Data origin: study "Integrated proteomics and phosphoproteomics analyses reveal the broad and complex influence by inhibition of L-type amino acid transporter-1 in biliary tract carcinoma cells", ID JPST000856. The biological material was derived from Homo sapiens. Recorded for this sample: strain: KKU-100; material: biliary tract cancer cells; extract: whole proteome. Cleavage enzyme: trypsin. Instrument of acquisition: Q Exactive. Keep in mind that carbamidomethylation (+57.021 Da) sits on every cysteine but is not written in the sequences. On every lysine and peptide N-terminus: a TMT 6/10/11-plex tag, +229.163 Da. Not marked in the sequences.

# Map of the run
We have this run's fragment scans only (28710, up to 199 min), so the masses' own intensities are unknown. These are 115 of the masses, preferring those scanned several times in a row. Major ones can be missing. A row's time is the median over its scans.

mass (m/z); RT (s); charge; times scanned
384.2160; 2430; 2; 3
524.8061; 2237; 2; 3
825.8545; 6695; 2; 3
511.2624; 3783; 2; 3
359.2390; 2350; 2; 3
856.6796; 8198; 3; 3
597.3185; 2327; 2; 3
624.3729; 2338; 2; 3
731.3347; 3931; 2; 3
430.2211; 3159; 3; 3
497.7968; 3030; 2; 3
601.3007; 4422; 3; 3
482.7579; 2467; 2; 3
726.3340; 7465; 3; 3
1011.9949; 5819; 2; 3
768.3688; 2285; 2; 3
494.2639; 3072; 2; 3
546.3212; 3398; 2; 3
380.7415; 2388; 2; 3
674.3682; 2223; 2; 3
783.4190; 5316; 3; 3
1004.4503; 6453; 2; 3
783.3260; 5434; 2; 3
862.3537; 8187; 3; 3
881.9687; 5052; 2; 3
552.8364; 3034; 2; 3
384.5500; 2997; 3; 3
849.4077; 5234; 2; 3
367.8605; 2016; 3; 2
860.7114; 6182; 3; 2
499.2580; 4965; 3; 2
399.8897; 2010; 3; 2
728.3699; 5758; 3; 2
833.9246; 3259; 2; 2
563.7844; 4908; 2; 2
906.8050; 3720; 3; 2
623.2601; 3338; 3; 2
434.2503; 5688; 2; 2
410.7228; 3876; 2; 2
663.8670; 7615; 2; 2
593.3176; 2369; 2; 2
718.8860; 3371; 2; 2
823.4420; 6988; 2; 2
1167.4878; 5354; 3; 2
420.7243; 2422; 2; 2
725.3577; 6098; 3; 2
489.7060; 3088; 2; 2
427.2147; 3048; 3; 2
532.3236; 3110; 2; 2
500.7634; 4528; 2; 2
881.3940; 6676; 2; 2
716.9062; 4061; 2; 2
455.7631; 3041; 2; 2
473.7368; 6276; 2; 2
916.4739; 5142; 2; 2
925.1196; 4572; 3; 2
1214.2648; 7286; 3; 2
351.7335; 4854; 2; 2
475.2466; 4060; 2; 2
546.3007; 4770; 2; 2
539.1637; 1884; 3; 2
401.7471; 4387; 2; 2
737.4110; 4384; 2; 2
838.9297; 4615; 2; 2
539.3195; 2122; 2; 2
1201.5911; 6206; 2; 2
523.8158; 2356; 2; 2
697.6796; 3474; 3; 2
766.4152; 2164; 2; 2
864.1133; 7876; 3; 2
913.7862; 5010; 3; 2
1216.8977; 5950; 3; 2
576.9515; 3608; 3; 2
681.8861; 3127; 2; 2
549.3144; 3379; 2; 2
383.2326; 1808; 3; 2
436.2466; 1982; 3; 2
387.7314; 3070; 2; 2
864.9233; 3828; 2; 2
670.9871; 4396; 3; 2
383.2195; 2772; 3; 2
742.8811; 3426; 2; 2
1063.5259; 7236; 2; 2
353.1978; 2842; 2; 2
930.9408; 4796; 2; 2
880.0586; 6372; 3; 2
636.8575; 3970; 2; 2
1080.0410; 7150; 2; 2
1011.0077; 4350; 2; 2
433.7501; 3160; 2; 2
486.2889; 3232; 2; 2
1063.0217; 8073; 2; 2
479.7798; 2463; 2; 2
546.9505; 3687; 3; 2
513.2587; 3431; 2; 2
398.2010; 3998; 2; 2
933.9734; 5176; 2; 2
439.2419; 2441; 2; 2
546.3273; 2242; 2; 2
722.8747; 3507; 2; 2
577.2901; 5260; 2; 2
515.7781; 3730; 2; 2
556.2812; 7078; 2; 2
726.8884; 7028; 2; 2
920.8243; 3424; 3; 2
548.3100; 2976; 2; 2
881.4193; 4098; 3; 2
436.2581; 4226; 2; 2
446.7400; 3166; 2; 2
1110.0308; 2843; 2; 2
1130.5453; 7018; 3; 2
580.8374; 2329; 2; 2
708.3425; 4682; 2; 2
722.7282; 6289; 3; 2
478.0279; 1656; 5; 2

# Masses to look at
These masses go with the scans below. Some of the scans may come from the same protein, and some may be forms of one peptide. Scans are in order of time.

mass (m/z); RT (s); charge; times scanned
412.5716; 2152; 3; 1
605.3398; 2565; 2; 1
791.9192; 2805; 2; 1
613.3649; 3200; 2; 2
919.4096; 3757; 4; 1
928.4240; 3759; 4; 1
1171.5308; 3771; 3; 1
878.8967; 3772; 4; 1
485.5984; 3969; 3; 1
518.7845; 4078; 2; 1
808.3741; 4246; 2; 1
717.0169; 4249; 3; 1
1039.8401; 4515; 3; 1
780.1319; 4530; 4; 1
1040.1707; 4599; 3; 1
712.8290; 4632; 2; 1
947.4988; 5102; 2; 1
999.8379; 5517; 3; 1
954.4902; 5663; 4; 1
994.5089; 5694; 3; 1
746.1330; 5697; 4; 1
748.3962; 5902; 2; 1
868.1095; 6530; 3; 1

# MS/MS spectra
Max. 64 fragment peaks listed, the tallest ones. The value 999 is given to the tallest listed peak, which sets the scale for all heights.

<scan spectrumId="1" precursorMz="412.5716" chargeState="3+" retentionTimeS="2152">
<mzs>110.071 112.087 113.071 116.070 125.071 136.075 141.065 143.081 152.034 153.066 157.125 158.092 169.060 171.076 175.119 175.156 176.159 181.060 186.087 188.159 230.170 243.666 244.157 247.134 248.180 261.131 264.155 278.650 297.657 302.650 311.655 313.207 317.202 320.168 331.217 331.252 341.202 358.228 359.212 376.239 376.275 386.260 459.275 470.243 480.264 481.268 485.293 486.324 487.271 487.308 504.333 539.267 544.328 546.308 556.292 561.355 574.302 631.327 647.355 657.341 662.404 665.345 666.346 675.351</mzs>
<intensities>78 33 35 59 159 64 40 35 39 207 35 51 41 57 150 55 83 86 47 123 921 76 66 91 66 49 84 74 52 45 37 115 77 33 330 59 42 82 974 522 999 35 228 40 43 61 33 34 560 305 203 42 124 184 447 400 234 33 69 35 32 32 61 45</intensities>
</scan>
Assignments: int. GQ-CO = 158.092, int. GQ = 186.087, tag ion = 230.170, y2-NH3²⁺ = 244.157, a1 = 331.217, b1 = 359.212, y1 = 376.275, a2 = 459.275, b2-NH3 = 470.243, y2-H2O = 486.324, b2 = 487.271, y2-NH3 = 487.308, y2 = 504.333, y3-NH3 = 544.328, a3 = 546.308, b3-H2O = 556.292, y3 = 561.355, b3 = 574.302, a4 = 647.355, b4-H2O = 657.341, y4 = 662.404, b4 = 675.351
Proposed sequence: EQSTGQK
Est. probability: 0.99
Source protein: Hypoxia up-regulated protein 1 (HYOU1, Q9Y4L1)

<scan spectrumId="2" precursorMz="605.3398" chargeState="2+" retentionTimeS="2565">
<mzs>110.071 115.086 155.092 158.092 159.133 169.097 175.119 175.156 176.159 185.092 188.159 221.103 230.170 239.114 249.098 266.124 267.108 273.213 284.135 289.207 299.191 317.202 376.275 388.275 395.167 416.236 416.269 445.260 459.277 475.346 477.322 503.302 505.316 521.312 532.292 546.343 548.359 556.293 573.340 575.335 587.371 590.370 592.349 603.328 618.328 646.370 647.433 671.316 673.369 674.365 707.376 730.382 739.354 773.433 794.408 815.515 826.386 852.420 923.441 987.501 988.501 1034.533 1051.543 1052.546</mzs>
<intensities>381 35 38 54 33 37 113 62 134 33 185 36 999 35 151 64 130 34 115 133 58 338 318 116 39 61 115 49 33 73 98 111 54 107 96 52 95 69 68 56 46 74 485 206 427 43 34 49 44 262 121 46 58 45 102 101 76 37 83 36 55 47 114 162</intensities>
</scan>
Assignments: tag ion = 230.170, a1 = 289.207, b1 = 317.202, y1 = 376.275, a2 = 388.275, b2 = 416.269, b3 = 503.302, y3 = 592.349, b4 = 618.328, y4 = 707.376, y5 = 794.408
Proposed sequence: SVSN(+0.98)TDK
Est. probability: 0.95
Source protein: Putative PWWP domain-containing DNA repair factor 4 (PWWP4, A0A494C071)

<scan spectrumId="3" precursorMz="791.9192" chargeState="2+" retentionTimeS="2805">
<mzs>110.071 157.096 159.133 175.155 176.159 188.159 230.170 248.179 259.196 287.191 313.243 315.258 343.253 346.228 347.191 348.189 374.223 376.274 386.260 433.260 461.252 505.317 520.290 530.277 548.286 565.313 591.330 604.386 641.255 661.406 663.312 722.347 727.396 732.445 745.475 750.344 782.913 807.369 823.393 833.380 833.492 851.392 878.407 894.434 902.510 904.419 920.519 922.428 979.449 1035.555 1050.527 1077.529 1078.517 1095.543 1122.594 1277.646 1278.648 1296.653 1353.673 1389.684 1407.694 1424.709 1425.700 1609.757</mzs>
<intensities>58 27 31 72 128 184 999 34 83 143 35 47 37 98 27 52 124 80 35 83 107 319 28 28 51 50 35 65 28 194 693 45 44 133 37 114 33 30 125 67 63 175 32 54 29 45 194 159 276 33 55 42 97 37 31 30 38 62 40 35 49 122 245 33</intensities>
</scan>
Assignments: int. GV = 157.096, tag ion = 230.170, a1 = 259.196, b1 = 287.191, a2 = 346.228, b2 = 374.223, a3 = 433.260, b3 = 461.252, y2 = 505.317, a4 = 520.290, b4-H2O = 530.277, b4 = 548.286, y3 = 604.386, y4 = 661.406, b5 = 663.312, a6 = 722.347, y5 = 732.445, b6 = 750.344, parent-H2O²⁺ = 782.913, a7 = 823.393, b7-H2O = 833.380, y6 = 833.492, b7 = 851.392, a8 = 894.434, y7-H2O = 902.510, b8-H2O = 904.419, y7 = 920.519, b8 = 922.428, b9 = 979.449, y8 = 1035.555, a10 = 1050.527, b10 = 1078.517, y11 = 1296.653
Proposed sequence: GSSSDSTAGVKE
Est. probability: 0.99
Source protein: Actin-histidine N-methyltransferase (SETD3, Q86TU7)

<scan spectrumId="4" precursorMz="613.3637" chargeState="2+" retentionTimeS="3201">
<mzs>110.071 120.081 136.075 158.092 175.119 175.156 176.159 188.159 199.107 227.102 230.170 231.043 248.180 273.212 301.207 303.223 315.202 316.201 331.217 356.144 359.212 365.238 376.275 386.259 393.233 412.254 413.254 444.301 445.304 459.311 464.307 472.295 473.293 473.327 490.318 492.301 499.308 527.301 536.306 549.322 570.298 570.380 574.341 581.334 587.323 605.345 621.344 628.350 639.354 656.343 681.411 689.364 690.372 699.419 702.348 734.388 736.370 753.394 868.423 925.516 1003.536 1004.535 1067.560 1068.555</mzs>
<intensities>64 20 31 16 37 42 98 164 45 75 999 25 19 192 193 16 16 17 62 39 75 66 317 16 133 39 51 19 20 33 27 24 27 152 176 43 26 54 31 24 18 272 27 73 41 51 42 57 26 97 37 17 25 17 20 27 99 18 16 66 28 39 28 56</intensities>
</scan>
Assignments: tag ion = 230.170, a1 = 273.212, b1 = 301.207, int. PEE = 356.144, y1 = 376.275, y2 = 473.327, a3 = 499.308, b3 = 527.301, y3 = 570.380, a4 = 628.350, b4 = 656.343, y4-H2O = 681.411, y4 = 699.419, b5 = 753.394, y6 = 925.516
Proposed sequence: APEEPPK
Est. probability: 0.98
Source protein: UPF0690 protein C1orf52 (C1orf52, Q8N6N3)

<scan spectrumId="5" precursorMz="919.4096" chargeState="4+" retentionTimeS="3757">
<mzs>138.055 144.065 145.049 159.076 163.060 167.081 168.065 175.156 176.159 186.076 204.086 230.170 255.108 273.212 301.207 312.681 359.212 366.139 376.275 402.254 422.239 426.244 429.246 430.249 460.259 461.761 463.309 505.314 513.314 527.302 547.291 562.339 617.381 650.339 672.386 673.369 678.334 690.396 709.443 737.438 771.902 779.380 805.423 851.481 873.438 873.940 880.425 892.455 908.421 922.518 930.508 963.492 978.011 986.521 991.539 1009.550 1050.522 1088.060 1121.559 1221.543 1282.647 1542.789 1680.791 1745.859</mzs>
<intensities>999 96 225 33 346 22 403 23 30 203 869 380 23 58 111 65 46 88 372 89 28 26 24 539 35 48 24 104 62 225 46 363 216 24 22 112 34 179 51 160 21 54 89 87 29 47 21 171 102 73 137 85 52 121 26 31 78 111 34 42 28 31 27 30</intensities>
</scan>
Assignments: HexNAc fragment = 138.055, HexNAc fragment = 144.065, int. AS = 159.076, HexNAc-2H2O = 168.065, HexNAc-H2O = 186.076, HexNAc = 204.086, tag ion = 230.170, a1 = 273.212, b1 = 301.207, HexHexNAc = 366.139, y1 = 376.275, a2 = 402.254, int. PPLN = 422.239, b2 = 430.249, y2 = 505.314, b3 = 527.302, y3 = 562.339, y4-H2O = 672.386, y4-NH3 = 673.369, y4 = 690.396, a5 = 709.443, b5 = 737.438, y13²⁺ = 771.902, y5 = 805.423, b6 = 851.481, y6 = 892.455, b7 = 922.518, y7 = 963.492, Y0²⁺ = 986.521, b8-H2O = 991.539, b8 = 1009.550, y8 = 1050.522, Y1²⁺ = 1088.060, y9 = 1121.559, b11 = 1282.647, y13 = 1542.789
Proposed sequence: AEPPLN(+1702.58)ASASDQGEK
Est. probability: 0.90
Source protein: Hypoxia up-regulated protein 1 (HYOU1, Q9Y4L1)

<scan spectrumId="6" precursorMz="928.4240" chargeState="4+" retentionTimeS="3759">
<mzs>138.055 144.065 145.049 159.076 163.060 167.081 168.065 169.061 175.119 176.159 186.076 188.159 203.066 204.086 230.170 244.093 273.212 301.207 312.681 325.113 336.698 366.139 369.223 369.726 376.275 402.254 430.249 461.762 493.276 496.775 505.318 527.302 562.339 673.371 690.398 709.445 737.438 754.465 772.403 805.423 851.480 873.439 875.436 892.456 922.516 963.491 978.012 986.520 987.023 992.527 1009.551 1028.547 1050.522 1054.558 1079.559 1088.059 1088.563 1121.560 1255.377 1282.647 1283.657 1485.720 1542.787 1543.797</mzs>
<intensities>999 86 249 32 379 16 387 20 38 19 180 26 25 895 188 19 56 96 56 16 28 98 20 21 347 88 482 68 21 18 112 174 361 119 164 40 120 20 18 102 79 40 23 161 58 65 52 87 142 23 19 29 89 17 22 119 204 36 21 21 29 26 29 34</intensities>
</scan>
Assignments: HexNAc fragment = 138.055, HexNAc fragment = 144.065, int. AS = 159.076, HexNAc-2H2O = 168.065, HexNAc-H2O = 186.076, int. SD = 203.066, HexNAc = 204.086, tag ion = 230.170, int. DQ = 244.093, a1 = 273.212, b1 = 301.207, y4-H2O²⁺ = 336.698, HexHexNAc = 366.139, y1 = 376.275, a2 = 402.254, b2 = 430.249, int. PPLNA = 493.276, y2 = 505.318, b3 = 527.302, y3 = 562.339, y4-NH3 = 673.371, y4 = 690.398, a5 = 709.445, b5 = 737.438, y5 = 805.423, b6 = 851.480, y6-NH3 = 875.436, y6 = 892.456, b7 = 922.516, y7 = 963.491, Y0²⁺ = 986.520, Y0²⁺ 13C = 987.023, b8-NH3 = 992.527, b8 = 1009.551, y8 = 1050.522, Y1²⁺ = 1088.059, Y1²⁺ 13C = 1088.563, y9 = 1121.560, b11 = 1282.647, b11 13C = 1283.657, y13 = 1542.787, y13 13C = 1543.797
Proposed sequence: AEPPLNASASDQGEK plus an N-glycan near 1737 Da; its composition is open, taking the precursor as the M+2 isotope peak
Est. probability: 0.90
Source protein: Hypoxia up-regulated protein 1 (HYOU1, Q9Y4L1)

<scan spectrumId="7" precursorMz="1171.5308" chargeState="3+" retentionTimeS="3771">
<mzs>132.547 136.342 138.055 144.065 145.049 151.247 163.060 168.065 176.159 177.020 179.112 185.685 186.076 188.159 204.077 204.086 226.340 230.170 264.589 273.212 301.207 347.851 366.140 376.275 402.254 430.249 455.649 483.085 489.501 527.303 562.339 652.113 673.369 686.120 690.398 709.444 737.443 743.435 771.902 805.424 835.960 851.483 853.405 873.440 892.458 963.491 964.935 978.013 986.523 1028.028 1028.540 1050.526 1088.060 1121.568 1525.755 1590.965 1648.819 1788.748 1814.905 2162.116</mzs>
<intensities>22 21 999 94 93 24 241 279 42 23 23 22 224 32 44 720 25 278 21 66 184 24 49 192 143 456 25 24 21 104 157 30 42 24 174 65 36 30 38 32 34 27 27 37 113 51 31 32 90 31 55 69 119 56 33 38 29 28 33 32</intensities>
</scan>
Assignments: HexNAc fragment = 138.055, HexNAc fragment = 144.065, HexNAc-2H2O = 168.065, HexNAc-H2O = 186.076, HexNAc = 204.086, tag ion = 230.170, a1 = 273.212, b1 = 301.207, HexHexNAc = 366.140, y1 = 376.275, a2 = 402.254, b2 = 430.249, b3 = 527.303, y3 = 562.339, y4-NH3 = 673.369, y4 = 690.398, a5 = 709.444, b5 = 737.443, y13²⁺ = 771.902, y5 = 805.424, b6 = 851.483, y6 = 892.458, y7 = 963.491, Y0²⁺ = 986.523, y8 = 1050.526, Y1²⁺ = 1088.060, y9 = 1121.568, y13-NH3 = 1525.755
Proposed sequence: AEPPLN(+1540.53)ASASDQGEK
Est. probability: 0.90
Source protein: Hypoxia up-regulated protein 1 (HYOU1, Q9Y4L1)

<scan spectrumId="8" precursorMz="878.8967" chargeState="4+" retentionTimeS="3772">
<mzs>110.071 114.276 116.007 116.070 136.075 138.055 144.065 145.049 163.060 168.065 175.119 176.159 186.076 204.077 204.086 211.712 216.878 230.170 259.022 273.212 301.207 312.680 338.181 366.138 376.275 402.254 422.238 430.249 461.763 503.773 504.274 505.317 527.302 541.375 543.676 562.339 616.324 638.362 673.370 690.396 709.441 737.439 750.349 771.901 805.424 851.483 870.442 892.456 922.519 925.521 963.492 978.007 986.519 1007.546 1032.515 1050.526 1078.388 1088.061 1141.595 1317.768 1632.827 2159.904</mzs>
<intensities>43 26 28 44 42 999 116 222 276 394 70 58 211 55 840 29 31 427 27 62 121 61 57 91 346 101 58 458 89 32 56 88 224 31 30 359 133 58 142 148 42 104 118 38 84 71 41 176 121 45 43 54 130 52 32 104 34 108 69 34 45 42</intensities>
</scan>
Assignments: HexNAc fragment = 138.055, HexNAc fragment = 144.065, HexNAc-2H2O = 168.065, HexNAc-H2O = 186.076, HexNAc = 204.086, tag ion = 230.170, a1 = 273.212, b1 = 301.207, HexHexNAc = 366.138, y1 = 376.275, a2 = 402.254, int. PPLN = 422.238, b2 = 430.249, y2 = 505.317, b3 = 527.302, y3 = 562.339, y4-NH3 = 673.370, y4 = 690.396, a5 = 709.441, b5 = 737.439, y13²⁺ = 771.901, y5 = 805.424, b6 = 851.483, y6 = 892.456, b7 = 922.519, y7 = 963.492, Y0²⁺ = 986.519, y8-H2O = 1032.515, y8 = 1050.526, Y1²⁺ = 1088.061
Proposed sequence: AEPPLN(+1540.53)ASASDQGEK
Est. probability: 0.90
Source protein: Hypoxia up-regulated protein 1 (HYOU1, Q9Y4L1)

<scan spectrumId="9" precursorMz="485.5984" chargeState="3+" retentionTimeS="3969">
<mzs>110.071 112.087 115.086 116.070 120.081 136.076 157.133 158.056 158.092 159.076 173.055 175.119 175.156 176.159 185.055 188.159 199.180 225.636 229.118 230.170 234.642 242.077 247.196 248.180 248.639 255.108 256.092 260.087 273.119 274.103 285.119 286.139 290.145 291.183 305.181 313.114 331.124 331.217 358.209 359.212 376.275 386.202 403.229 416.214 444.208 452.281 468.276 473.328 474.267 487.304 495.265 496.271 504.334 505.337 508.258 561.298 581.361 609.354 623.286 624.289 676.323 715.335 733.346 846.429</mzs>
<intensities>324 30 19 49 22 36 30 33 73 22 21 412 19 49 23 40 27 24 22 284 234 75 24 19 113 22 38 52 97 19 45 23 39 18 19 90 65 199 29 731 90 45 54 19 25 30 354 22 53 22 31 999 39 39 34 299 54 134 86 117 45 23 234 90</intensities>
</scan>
Assignments: Imm-H = 110.071, Imm-R-NH3 = 112.087, y1-NH3 = 158.092, int. SA = 159.076, int. GD = 173.055, y1 = 175.119, int. ID = 229.118, tag ion = 230.170, int. GDS-H2O = 242.077, b2²⁺ = 248.639, int. DSA-H2O = 256.092, int. GDS = 260.087, y2-NH3 = 273.119, int. DSA = 274.103, int. LGD = 286.139, y2 = 290.145, b3²⁺ = 305.181, int. GDSA = 331.124, a1 = 331.217, b1 = 359.212, y3-NH3 = 386.202, y3 = 403.229, a2 = 468.276, y4 = 474.267, b2 = 496.271, y5 = 561.298, a3 = 581.361, b3 = 609.354, y6 = 676.323, y7-H2O = 715.335, y7 = 733.346, y8 = 846.429
Proposed sequence: EHLLGDSAIDR
Est. probability: 0.99
Source protein: Actin-histidine N-methyltransferase (SETD3, Q86TU7)

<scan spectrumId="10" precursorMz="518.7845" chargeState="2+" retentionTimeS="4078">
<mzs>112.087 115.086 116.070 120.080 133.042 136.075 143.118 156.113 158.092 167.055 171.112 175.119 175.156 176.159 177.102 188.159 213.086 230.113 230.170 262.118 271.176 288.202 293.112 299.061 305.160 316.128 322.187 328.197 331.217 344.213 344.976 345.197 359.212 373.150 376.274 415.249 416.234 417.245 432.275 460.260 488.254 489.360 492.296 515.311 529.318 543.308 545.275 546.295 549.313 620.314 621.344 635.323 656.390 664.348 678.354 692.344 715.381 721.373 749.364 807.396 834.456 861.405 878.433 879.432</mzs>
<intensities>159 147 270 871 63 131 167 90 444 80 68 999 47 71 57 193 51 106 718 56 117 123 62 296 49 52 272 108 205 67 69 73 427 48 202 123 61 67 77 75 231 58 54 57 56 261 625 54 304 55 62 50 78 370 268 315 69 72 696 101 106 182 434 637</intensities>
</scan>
Assignments: Imm-R-NH3 = 112.087, Imm-F = 120.080, int. GL-CO = 143.118, y1-NH3 = 158.092, int. GL = 171.112, y1 = 175.119, tag ion = 230.170, int. GFG = 262.118, y2-NH3 = 271.176, y2 = 288.202, y3-NH3 = 328.197, a1 = 331.217, b1 = 359.212, a2 = 460.260, b2 = 488.254, y4 = 492.296, b3 = 545.275, y5 = 549.313, a4 = 664.348, y6 = 678.354, b4 = 692.344, a5 = 721.373, b5 = 749.364
Proposed sequence: EEGFGLR
Est. probability: 0.99
Source protein: Actin-histidine N-methyltransferase (SETD3, Q86TU7)

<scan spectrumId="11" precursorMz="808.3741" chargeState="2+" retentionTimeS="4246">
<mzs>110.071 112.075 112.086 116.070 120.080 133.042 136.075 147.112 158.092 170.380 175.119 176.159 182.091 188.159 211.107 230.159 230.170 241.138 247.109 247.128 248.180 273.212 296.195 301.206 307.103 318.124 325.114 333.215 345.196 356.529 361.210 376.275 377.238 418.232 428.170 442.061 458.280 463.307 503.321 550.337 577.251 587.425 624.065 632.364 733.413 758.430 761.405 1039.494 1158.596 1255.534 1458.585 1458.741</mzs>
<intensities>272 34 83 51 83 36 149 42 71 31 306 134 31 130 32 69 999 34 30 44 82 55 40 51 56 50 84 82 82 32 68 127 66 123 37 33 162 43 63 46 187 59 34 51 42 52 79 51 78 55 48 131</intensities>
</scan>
Assignments: Imm-R-NH3 = 112.086, Imm-C(cam) = 133.042, Imm-Y = 136.075, y1-NH3 = 158.092, y1 = 175.119, tag ion = 230.170, y2-NH3 = 318.124, a1 = 333.215, b1 = 361.210, b2 = 418.232, y6²⁺ = 428.170, a3 = 503.321, y4 = 577.251, b4 = 632.364, a5 = 733.413, b5 = 761.405, b7 = 1039.494, y10 = 1255.534
Proposed sequence: MGITEYN(+0.98)NQCR
Est. probability: 0.99
Source protein: Isoleucine--tRNA ligase, cytoplasmic (IARS1, P41252)

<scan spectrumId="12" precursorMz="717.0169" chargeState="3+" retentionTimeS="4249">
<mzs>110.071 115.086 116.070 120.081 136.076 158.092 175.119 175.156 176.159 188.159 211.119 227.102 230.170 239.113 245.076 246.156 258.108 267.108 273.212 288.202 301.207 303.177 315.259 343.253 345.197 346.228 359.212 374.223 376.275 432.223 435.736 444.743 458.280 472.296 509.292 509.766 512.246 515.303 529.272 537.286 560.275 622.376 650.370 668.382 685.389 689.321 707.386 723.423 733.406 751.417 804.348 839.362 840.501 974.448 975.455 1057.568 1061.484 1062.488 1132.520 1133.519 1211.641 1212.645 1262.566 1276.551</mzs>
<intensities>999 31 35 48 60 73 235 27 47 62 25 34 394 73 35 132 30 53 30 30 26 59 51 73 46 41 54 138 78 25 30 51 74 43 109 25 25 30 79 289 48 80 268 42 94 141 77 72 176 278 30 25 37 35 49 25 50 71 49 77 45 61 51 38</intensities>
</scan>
Assignments: Imm-H = 110.071, Imm-Y = 136.076, y1-NH3 = 158.092, y1 = 175.119, int. TH-CO = 211.119, tag ion = 230.170, int. TH = 239.113, int. DE = 245.076, y2 = 246.156, int. EQ = 258.108, int. HE = 267.108, a2 = 346.228, b2 = 374.223, y4 = 432.223, b6-H2O²⁺ = 435.736, b6²⁺ = 444.743, a3 = 509.292, b3 = 537.286, y5 = 560.275, a4 = 622.376, b4 = 650.370, y6 = 689.321, a5 = 723.423, b5-H2O = 733.406, b5 = 751.417, y7 = 804.348, y9 = 974.448, y10 = 1061.484, y11 = 1132.520
Proposed sequence: GSYLTHEASGLDEQGEAR
Est. probability: 0.99
Source protein: Cell adhesion molecule 4 (CADM4, Q8NFZ8)

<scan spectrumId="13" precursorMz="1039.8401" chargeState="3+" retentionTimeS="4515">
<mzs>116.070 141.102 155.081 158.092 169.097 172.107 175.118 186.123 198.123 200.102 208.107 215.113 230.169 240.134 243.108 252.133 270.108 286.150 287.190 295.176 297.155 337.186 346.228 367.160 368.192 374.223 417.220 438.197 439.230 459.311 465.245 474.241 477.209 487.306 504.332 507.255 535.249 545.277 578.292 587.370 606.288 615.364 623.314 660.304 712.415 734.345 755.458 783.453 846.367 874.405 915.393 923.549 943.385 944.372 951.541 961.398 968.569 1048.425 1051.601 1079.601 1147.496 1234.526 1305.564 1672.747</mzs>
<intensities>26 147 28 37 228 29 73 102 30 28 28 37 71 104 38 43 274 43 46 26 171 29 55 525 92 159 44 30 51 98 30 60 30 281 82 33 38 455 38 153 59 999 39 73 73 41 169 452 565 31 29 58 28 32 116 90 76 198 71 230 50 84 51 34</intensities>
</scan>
Assignments: int. PA-CO = 141.102, int. PG = 155.081, y1-NH3 = 158.092, int. PA = 169.097, int. AQ-CO = 172.107, y1 = 175.118, int. AQ = 200.102, y2-NH3 = 215.113, tag ion = 230.169, int. APA = 240.134, int. AGGG = 243.108, int. PPG = 252.133, int. PGD = 270.108, y3-NH3 = 286.150, b1 = 287.190, int. QPA = 297.155, int. PAPA = 337.186, a2 = 346.228, int. PPGD = 367.160, int. APAQ = 368.192, b2 = 374.223, y5 = 417.220, int. PGDPA = 438.197, int. PAAQA = 439.230, a3 = 459.311, int. PAPAQ = 465.245, y6 = 474.241, b3 = 487.306, int. PPGDPA = 535.249, y7 = 545.277, a4 = 587.370, b4 = 615.364, y8 = 660.304, b5 = 712.415, a6 = 755.458, b6 = 783.453, y10 = 846.367, a8 = 923.549, y11-H2O = 943.385, y11-NH3 = 944.372, b8 = 951.541, y11 = 961.398, y12 = 1048.425, a9 = 1051.601, b9 = 1079.601, y13 = 1147.496, y14 = 1234.526, y15 = 1305.564, y19 = 1672.747
Proposed sequence: GSLQPAPAQPPGDPAAQASVSN(+0.98)GEDAGGGAGR
Est. probability: 0.99
Source protein: Ubiquitin domain-containing protein UBFD1 (UBFD1, O14562)

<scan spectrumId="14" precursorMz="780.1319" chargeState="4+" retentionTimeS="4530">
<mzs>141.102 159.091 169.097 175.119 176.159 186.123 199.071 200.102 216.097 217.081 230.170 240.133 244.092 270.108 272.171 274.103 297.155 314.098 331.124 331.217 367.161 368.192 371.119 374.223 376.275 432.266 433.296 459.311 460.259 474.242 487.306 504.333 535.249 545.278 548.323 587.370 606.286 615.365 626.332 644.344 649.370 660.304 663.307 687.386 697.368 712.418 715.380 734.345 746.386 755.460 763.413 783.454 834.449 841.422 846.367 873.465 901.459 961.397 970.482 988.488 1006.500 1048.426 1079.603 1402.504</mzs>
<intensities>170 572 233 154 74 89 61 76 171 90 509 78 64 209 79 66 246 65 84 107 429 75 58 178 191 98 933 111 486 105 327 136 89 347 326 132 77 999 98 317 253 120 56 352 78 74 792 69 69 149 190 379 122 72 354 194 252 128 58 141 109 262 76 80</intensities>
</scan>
Same neutral mass as scan 13, in a different charge state and at about the same time. Shared peaks include that scan's b9, y1, y6, y7, y8, y10, y11 and y12.
Assignments: y1 = 175.119, tag ion = 230.170, int. APA = 240.133, int. DAG = 244.092, int. PGD = 270.108, int. QPA = 297.155, int. PPGD = 367.161, int. APAQ = 368.192, b2 = 374.223, a3 = 459.311, y6 = 474.242, b3 = 487.306, int. PPGDPA = 535.249, y7 = 545.278, a4 = 587.370, b4 = 615.365, y8 = 660.304, b5 = 712.418, a6 = 755.460, b6 = 783.454, y10 = 846.367, y11 = 961.397, y12 = 1048.426, b9 = 1079.603
Proposed sequence: GSLQPAPAQPPGDPAAQASVSN(+0.98)GEDAGGGAGR
Est. probability: 0.90
Source protein: Ubiquitin domain-containing protein UBFD1 (UBFD1, O14562)

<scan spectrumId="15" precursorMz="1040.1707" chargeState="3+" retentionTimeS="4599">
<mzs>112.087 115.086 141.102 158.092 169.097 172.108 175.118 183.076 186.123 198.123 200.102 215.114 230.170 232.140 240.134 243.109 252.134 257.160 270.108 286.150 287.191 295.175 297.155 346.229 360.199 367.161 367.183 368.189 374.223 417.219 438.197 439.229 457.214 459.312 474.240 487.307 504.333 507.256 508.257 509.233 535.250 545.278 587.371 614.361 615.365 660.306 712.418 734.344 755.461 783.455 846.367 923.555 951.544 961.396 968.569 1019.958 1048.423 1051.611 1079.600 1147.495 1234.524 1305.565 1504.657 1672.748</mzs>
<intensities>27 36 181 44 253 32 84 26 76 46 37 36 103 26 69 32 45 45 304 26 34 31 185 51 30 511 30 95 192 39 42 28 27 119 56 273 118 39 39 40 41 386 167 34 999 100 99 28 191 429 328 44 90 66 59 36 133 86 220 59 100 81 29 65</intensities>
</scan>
Assignments: Imm-R-NH3 = 112.087, int. PA-CO = 141.102, y1-NH3 = 158.092, int. PA = 169.097, int. AQ-CO = 172.108, y1 = 175.118, int. AQ = 200.102, y2-NH3 = 215.114, tag ion = 230.170, y2 = 232.140, int. APA = 240.134, int. AGGG = 243.109, int. PPG = 252.134, int. PGD = 270.108, y3-NH3 = 286.150, b1 = 287.191, int. QPA = 297.155, a2 = 346.229, y4 = 360.199, int. PPGD = 367.161, int. APAQ = 368.189, b2 = 374.223, y5 = 417.219, int. PGDPA = 438.197, int. PAAQA = 439.229, y6-NH3 = 457.214, a3 = 459.312, y6 = 474.240, b3 = 487.307, int. PGDPAA = 509.233, int. PPGDPA = 535.250, y7 = 545.278, a4 = 587.371, b4 = 615.365, y8 = 660.306, b5 = 712.418, a6 = 755.461, b6 = 783.455, y10 = 846.367, a8 = 923.555, b8 = 951.544, y11 = 961.396, y23²⁺ = 1019.958, y12 = 1048.423, a9 = 1051.611, b9 = 1079.600, y13 = 1147.495, y14 = 1234.524, y15 = 1305.565, y17 = 1504.657, y19 = 1672.748
Proposed sequence: GSLQPAPAQPPGDPAAQASVSN(+0.98)GEDAGGGAGR with an M+1 precursor
Est. probability: 0.90
Source protein: Ubiquitin domain-containing protein UBFD1 (UBFD1, O14562)

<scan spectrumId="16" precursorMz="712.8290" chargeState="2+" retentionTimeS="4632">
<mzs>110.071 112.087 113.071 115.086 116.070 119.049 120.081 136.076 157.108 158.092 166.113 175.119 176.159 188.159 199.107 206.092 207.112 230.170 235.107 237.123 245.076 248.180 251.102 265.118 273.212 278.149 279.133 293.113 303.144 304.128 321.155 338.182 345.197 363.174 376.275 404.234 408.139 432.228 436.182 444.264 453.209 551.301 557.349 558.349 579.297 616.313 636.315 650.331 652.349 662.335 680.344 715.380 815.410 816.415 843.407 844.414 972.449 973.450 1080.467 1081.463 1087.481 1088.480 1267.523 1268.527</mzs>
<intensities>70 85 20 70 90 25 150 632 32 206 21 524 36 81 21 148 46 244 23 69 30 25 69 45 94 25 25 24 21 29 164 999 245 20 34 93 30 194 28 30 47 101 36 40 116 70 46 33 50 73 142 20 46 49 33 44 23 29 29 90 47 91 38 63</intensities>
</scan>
Assignments: Imm-R-NH3 = 112.087, Imm-F = 120.081, Imm-Y = 136.076, y1-H2O = 157.108, y1-NH3 = 158.092, y1 = 175.119, int. SF-CO = 207.112, tag ion = 230.170, int. SF = 235.107, int. TY-CO = 237.123, int. ED = 245.076, int. TY = 265.118, int. YE = 293.113, y2-NH3 = 321.155, y2 = 338.182, b1 = 345.197, a2 = 404.234, int. YED = 408.139, b2 = 432.228, y3-NH3 = 436.182, y3 = 453.209, a3 = 551.301, b3 = 579.297, a4 = 652.349, b4-H2O = 662.335, b4 = 680.344, a5 = 815.410, a5 13C = 816.415, b5 = 843.407, b6 = 972.449, y8 = 1080.467, b7 = 1087.481
Proposed sequence: DSFTYEDYR
Est. probability: 0.99
Source protein: Actin-histidine N-methyltransferase (SETD3, Q86TU7)

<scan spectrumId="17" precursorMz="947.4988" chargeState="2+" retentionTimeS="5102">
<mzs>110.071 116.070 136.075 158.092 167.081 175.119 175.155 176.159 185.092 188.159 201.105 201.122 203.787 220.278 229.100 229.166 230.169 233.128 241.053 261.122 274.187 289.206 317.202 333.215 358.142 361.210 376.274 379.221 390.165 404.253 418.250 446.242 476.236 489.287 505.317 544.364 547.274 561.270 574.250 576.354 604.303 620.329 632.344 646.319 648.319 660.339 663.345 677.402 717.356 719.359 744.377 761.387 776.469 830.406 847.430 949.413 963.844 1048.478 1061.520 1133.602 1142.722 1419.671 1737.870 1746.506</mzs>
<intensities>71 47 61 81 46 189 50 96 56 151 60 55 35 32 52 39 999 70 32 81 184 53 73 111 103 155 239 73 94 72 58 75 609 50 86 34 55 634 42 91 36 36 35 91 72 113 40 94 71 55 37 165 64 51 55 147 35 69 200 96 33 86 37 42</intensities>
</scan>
Assignments: tag ion = 230.169, a1 = 289.206, b1 = 317.202, int. PME = 358.142, y1 = 376.274, a2 = 418.250, b2 = 446.242, y2 = 505.317, b3 = 561.270, y3 = 576.354, a4 = 632.344, b4 = 660.339, y4 = 677.402, b5 = 761.387, y5 = 776.469, y8 = 1133.602
Proposed sequence: SEDVTPMEVTAEK
Est. probability: 0.99
Source protein: Nuclear factor of activated T-cells 5 (NFAT5, O94916)

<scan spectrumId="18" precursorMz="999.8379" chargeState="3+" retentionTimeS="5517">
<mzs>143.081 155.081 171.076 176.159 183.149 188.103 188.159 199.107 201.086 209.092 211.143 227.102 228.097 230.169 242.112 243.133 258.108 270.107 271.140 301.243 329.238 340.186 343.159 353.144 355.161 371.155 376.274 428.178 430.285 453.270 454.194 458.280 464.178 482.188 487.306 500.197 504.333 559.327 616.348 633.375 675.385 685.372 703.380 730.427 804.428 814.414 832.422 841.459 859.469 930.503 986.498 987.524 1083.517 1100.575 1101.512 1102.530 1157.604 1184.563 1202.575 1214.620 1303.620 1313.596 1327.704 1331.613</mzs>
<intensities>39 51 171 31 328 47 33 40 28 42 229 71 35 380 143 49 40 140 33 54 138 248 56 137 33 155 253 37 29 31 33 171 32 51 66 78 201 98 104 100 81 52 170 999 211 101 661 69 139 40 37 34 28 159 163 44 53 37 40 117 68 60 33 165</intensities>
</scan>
Assignments: int. GP(+15.99)-CO = 143.081, int. PG = 155.081, int. GP(+15.99) = 171.076, int. PL-CO = 183.149, int. EP-CO = 199.107, int. AE = 201.086, int. EP-H2O = 209.092, int. PL = 211.143, int. EP = 227.102, int. GGP(+15.99) = 228.097, tag ion = 230.169, int. P(+15.99)GA = 242.112, int. LE = 243.133, int. EQ = 258.108, int. PGD = 270.107, a1 = 301.243, b1 = 329.238, int. EPL = 340.186, int. PEQ = 355.161, int. GSEP = 371.155, y1 = 376.274, a2 = 430.285, int. PLEL = 453.270, b2 = 458.280, y2-NH3 = 487.306, int. PGDTE = 500.197, y2 = 504.333, b3 = 559.327, b4 = 616.348, y3 = 633.375, a5 = 675.385, b5-H2O = 685.372, b5 = 703.380, y4 = 730.427, a6 = 804.428, b6-H2O = 814.414, b6 = 832.422, y5-H2O = 841.459, y5 = 859.469, y6 = 930.503, b8 = 986.498, y7 = 987.524, b9-H2O = 1083.517, y8 = 1100.575, y9 = 1157.604, b10-H2O = 1184.563, b10 = 1202.575, y10 = 1214.620, a11 = 1303.620, b11-H2O = 1313.596, y11 = 1327.704, b11 = 1331.613
Proposed sequence: VETGSEPGDTEPLELGGP(+15.99)GAEPEQK
Est. probability: 0.90
Source protein: Hypoxia up-regulated protein 1 (HYOU1, Q9Y4L1)

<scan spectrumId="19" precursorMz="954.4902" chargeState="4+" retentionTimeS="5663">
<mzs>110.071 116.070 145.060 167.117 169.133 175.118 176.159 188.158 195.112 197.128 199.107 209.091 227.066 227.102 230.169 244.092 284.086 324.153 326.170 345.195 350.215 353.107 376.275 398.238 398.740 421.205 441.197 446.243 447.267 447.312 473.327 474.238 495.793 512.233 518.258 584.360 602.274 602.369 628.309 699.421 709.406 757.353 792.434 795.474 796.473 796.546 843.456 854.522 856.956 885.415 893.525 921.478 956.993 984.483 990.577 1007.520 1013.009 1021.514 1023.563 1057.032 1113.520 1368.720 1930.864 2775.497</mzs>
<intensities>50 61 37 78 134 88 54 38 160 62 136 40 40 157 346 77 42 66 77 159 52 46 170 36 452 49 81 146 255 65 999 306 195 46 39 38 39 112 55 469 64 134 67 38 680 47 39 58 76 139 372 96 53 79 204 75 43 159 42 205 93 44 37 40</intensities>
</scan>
Assignments: int. GS = 145.060, int. PP-CO = 167.117, int. PV-CO = 169.133, int. PP = 195.112, int. PV = 197.128, int. EP-CO = 199.107, int. EP-H2O = 209.091, int. EP = 227.102, tag ion = 230.169, int. PPE = 324.153, int. PVE = 326.170, b1 = 345.195, y4²⁺ = 350.215, y1 = 376.275, y5²⁺ = 398.740, int. PPPE = 421.205, int. PVED = 441.197, a2 = 446.243, y6²⁺ = 447.267, y2 = 473.327, b2 = 474.238, y7²⁺ = 495.793, int. PPPPE = 518.258, y3-H2O = 584.360, y3 = 602.369, b4 = 628.309, y4 = 699.421, b5 = 757.353, b10²⁺ = 792.434, y5 = 796.473, b11²⁺ = 856.956, b6 = 885.415, y6 = 893.525, b12²⁺ = 921.478, b13²⁺ = 956.993, b7 = 984.483, y7 = 990.577, b14-NH3²⁺ = 1013.009, b14²⁺ = 1021.514, b15²⁺ = 1057.032, b8 = 1113.520
Proposed sequence: DEPGEQVELKEEAEAPVEDGSQPPPPEPK
Est. probability: 0.99
Source protein: Hypoxia up-regulated protein 1 (HYOU1, Q9Y4L1)

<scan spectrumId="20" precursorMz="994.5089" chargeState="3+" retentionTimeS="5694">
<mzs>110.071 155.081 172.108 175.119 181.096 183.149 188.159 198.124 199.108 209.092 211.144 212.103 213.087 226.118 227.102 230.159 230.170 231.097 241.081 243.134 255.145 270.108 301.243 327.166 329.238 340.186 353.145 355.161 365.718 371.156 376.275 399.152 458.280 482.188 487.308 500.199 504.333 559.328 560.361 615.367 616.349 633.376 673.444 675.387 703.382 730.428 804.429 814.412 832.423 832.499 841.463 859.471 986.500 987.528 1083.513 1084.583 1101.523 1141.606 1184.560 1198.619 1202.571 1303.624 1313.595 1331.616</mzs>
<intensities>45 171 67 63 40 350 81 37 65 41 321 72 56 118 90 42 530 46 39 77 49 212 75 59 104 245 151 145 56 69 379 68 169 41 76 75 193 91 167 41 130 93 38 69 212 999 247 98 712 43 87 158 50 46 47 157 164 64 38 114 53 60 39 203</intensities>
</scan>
Against scan 18, this peptide measures about 15.99 Da lighter. Recurring here: that scan's b10, b11, y1, y2, y3, y4, y5 and y7. Moved by the same mass: scan 18's y8 to 1084.583, y9 to 1141.606, y10 to 1198.619.
Assignments: int. PG = 155.081, int. PL-CO = 183.149, int. EP-CO = 199.108, int. EP-H2O = 209.092, int. PL = 211.144, int. GGP = 212.103, int. ET-H2O = 213.087, int. PGA = 226.118, int. EP = 227.102, tag ion = 230.170, int. ET = 231.097, int. LE = 243.134, int. PGD = 270.108, a1 = 301.243, b1 = 329.238, int. EPL = 340.186, int. PEQ = 355.161, y4²⁺ = 365.718, int. GSEP = 371.156, y1 = 376.275, int. EPGD = 399.152, b2 = 458.280, y2-NH3 = 487.308, int. PGDTE = 500.199, y2 = 504.333, b3 = 559.328, y3-H2O = 615.367, b4 = 616.349, y3 = 633.376, a5 = 675.387, b5 = 703.382, y4 = 730.428, a6 = 804.429, b6-H2O = 814.412, b6 = 832.423, y5-H2O = 841.463, y5 = 859.471, b8 = 986.500, y7 = 987.528, b9-H2O = 1083.513, y8 = 1084.583, b9 = 1101.523, y9 = 1141.606, b10-H2O = 1184.560, y10 = 1198.619, b10 = 1202.571, a11 = 1303.624, b11-H2O = 1313.595, b11 = 1331.616
Proposed sequence: VETGSEPGDTEPLELGGPGAEPEQK
Est. probability: 0.99
Source protein: Hypoxia up-regulated protein 1 (HYOU1, Q9Y4L1)

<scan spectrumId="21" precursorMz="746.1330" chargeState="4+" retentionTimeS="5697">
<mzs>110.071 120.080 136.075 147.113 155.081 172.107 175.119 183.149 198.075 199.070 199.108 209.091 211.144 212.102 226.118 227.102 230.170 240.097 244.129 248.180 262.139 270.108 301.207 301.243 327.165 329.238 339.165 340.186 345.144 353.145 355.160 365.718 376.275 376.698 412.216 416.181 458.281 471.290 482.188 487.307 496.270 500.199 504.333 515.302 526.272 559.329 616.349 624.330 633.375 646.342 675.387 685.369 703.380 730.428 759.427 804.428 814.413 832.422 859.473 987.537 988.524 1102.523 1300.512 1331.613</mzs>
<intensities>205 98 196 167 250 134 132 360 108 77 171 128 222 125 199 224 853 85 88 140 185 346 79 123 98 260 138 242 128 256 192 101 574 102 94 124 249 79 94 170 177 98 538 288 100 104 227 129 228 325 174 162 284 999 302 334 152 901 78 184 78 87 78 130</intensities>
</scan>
The same neutral mass as scan 20, in a different charge state and at about the same time. Shared peaks include that scan's b11, y1, y2, y3, y4, y4²⁺, y5 and y7.
Assignments: int. GGP = 212.102, int. PGA = 226.118, tag ion = 230.170, int. PGD = 270.108, a1 = 301.243, b1 = 329.238, int. EPL = 340.186, int. PEQ = 355.160, y4²⁺ = 365.718, y1 = 376.275, b2 = 458.281, y2-NH3 = 487.307, int. PGDTE = 500.199, y2 = 504.333, b3 = 559.329, b4 = 616.349, y3 = 633.375, a5 = 675.387, b5-H2O = 685.369, b5 = 703.380, y4 = 730.428, a6 = 804.428, b6-H2O = 814.413, b6 = 832.422, y5 = 859.473, y7 = 987.537, b11 = 1331.613
Proposed sequence: VETGSEPGDTEPLELGGPGAEPEQK
Est. probability: 0.99
Source protein: Hypoxia up-regulated protein 1 (HYOU1, Q9Y4L1)

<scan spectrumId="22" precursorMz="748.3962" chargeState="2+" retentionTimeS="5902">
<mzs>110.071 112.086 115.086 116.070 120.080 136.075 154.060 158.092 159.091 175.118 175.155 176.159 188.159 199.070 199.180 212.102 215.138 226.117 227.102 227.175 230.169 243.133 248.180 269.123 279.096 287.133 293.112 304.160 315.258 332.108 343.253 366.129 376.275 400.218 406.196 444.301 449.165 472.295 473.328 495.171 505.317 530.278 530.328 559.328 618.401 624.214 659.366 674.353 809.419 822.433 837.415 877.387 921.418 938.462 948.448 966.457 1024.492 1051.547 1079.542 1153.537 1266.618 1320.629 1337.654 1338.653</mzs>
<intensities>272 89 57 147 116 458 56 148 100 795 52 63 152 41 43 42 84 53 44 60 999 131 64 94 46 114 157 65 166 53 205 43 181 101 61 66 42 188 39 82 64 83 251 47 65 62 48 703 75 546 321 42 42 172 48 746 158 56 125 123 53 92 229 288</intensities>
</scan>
Assignments: Imm-R-NH3 = 112.086, Imm-Y = 136.075, y1-NH3 = 158.092, y1 = 175.118, int. IL-CO = 199.180, int. EI-CO = 215.138, int. IL = 227.175, tag ion = 230.169, int. EI = 243.133, int. DY = 279.096, y2-NH3 = 287.133, int. YE = 293.112, y2 = 304.160, a1 = 315.258, int. ESD = 332.108, b1 = 343.253, int. SDY = 366.129, y3-NH3 = 400.218, int. YEI = 406.196, a2 = 444.301, b2 = 472.295, int. ESDY = 495.171, y4 = 530.328, b3 = 559.328, y5 = 659.366, b4 = 674.353, a5 = 809.419, y6 = 822.433, b5 = 837.415, a6 = 938.462, b6-H2O = 948.448, b6 = 966.457, y8 = 1024.492, a7 = 1051.547, b7 = 1079.542, y9 = 1153.537
Proposed sequence: LESDYEILER
Est. probability: 0.99
Source protein: Isoleucine--tRNA ligase, cytoplasmic (IARS1, P41252)

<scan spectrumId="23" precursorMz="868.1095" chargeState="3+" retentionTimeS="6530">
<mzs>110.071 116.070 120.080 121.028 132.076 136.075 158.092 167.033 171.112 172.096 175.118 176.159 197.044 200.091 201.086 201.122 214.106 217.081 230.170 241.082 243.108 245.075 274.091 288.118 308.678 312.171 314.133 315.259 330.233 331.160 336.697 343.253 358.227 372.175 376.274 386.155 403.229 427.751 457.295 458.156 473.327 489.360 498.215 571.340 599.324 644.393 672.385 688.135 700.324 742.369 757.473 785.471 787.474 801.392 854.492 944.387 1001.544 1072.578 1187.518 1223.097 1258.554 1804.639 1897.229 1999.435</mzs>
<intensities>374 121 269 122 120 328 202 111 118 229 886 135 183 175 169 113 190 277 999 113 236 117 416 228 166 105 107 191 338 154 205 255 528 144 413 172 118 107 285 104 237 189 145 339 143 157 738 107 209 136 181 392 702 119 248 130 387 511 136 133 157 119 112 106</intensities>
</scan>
Assignments: y1-NH3 = 158.092, y1 = 175.118, tag ion = 230.170, int. SEA = 288.118, y5²⁺ = 308.678, a1 = 330.233, b1 = 358.227, y3 = 403.229, b2 = 457.295, b3 = 571.340, y5-NH3 = 599.324, a4 = 644.393, b4 = 672.385, y12-H2O²⁺ = 700.324, a5 = 757.473, b5 = 785.471, y14²⁺ = 801.392, b6-H2O = 854.492, b7 = 1001.544, b8 = 1072.578
Proposed sequence: QVNTISEAIVAEEDEEGRLDR
Est. probability: 0.99
Source protein: Zinc finger protein 830 (ZNF830, Q96NB3)

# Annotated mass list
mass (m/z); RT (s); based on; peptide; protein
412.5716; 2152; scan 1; EQSTGQK; HYOU1
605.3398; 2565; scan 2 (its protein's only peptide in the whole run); SVSN(+0.98)TDK; PWWP4 (rests on one peptide)
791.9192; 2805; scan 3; GSSSDSTAGVKE; SETD3
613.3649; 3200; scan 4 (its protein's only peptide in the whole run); APEEPPK; C1orf52 (rests on one peptide)
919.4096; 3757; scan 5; AEPPLN(+1702.58)ASASDQGEK; HYOU1
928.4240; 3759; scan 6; AEPPLNASASDQGEK with an N-glycan of about 1737 Da, composition not settled, taking the precursor as the M+2 isotope peak; HYOU1
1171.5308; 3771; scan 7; AEPPLN(+1540.53)ASASDQGEK; HYOU1
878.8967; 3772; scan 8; AEPPLN(+1540.53)ASASDQGEK; HYOU1
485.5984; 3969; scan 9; EHLLGDSAIDR; SETD3
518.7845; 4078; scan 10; EEGFGLR; SETD3
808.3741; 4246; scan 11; MGITEYN(+0.98)NQCR; IARS1
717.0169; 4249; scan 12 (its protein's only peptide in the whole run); GSYLTHEASGLDEQGEAR; CADM4 (rests on one peptide)
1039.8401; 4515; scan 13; GSLQPAPAQPPGDPAAQASVSN(+0.98)GEDAGGGAGR; UBFD1
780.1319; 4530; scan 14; GSLQPAPAQPPGDPAAQASVSN(+0.98)GEDAGGGAGR; UBFD1
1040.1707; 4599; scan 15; GSLQPAPAQPPGDPAAQASVSN(+0.98)GEDAGGGAGR with an M+1 precursor; UBFD1
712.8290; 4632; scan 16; DSFTYEDYR; SETD3
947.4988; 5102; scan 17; SEDVTPMEVTAEK; NFAT5
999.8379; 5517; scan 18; VETGSEPGDTEPLELGGP(+15.99)GAEPEQK; HYOU1
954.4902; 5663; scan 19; DEPGEQVELKEEAEAPVEDGSQPPPPEPK; HYOU1
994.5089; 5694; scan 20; VETGSEPGDTEPLELGGPGAEPEQK; HYOU1
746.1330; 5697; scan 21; VETGSEPGDTEPLELGGPGAEPEQK; HYOU1
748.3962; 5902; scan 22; LESDYEILER; IARS1
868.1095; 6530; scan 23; QVNTISEAIVAEEDEEGRLDR; ZNF830

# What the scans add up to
- Scans 1, 5, 6, 7, 8, 18, 19, 20 and 21: 4 peptides of Hypoxia up-regulated protein 1 (HYOU1, Q9Y4L1). These scans cover residues 614-642, 926-940 and 960-991 of its 999 residues.
- Scans 3, 9, 10 and 16: 4 peptides of Actin-histidine N-methyltransferase (SETD3, Q86TU7). These scans cover residues 103-109, 237-245, 397-407 and 583-594 of its 594 residues.
- Scans 11 and 22: 2 peptides of Isoleucine--tRNA ligase, cytoplasmic (IARS1, P41252). These scans cover residues 111-121 and 269-278 of its 1262 residues.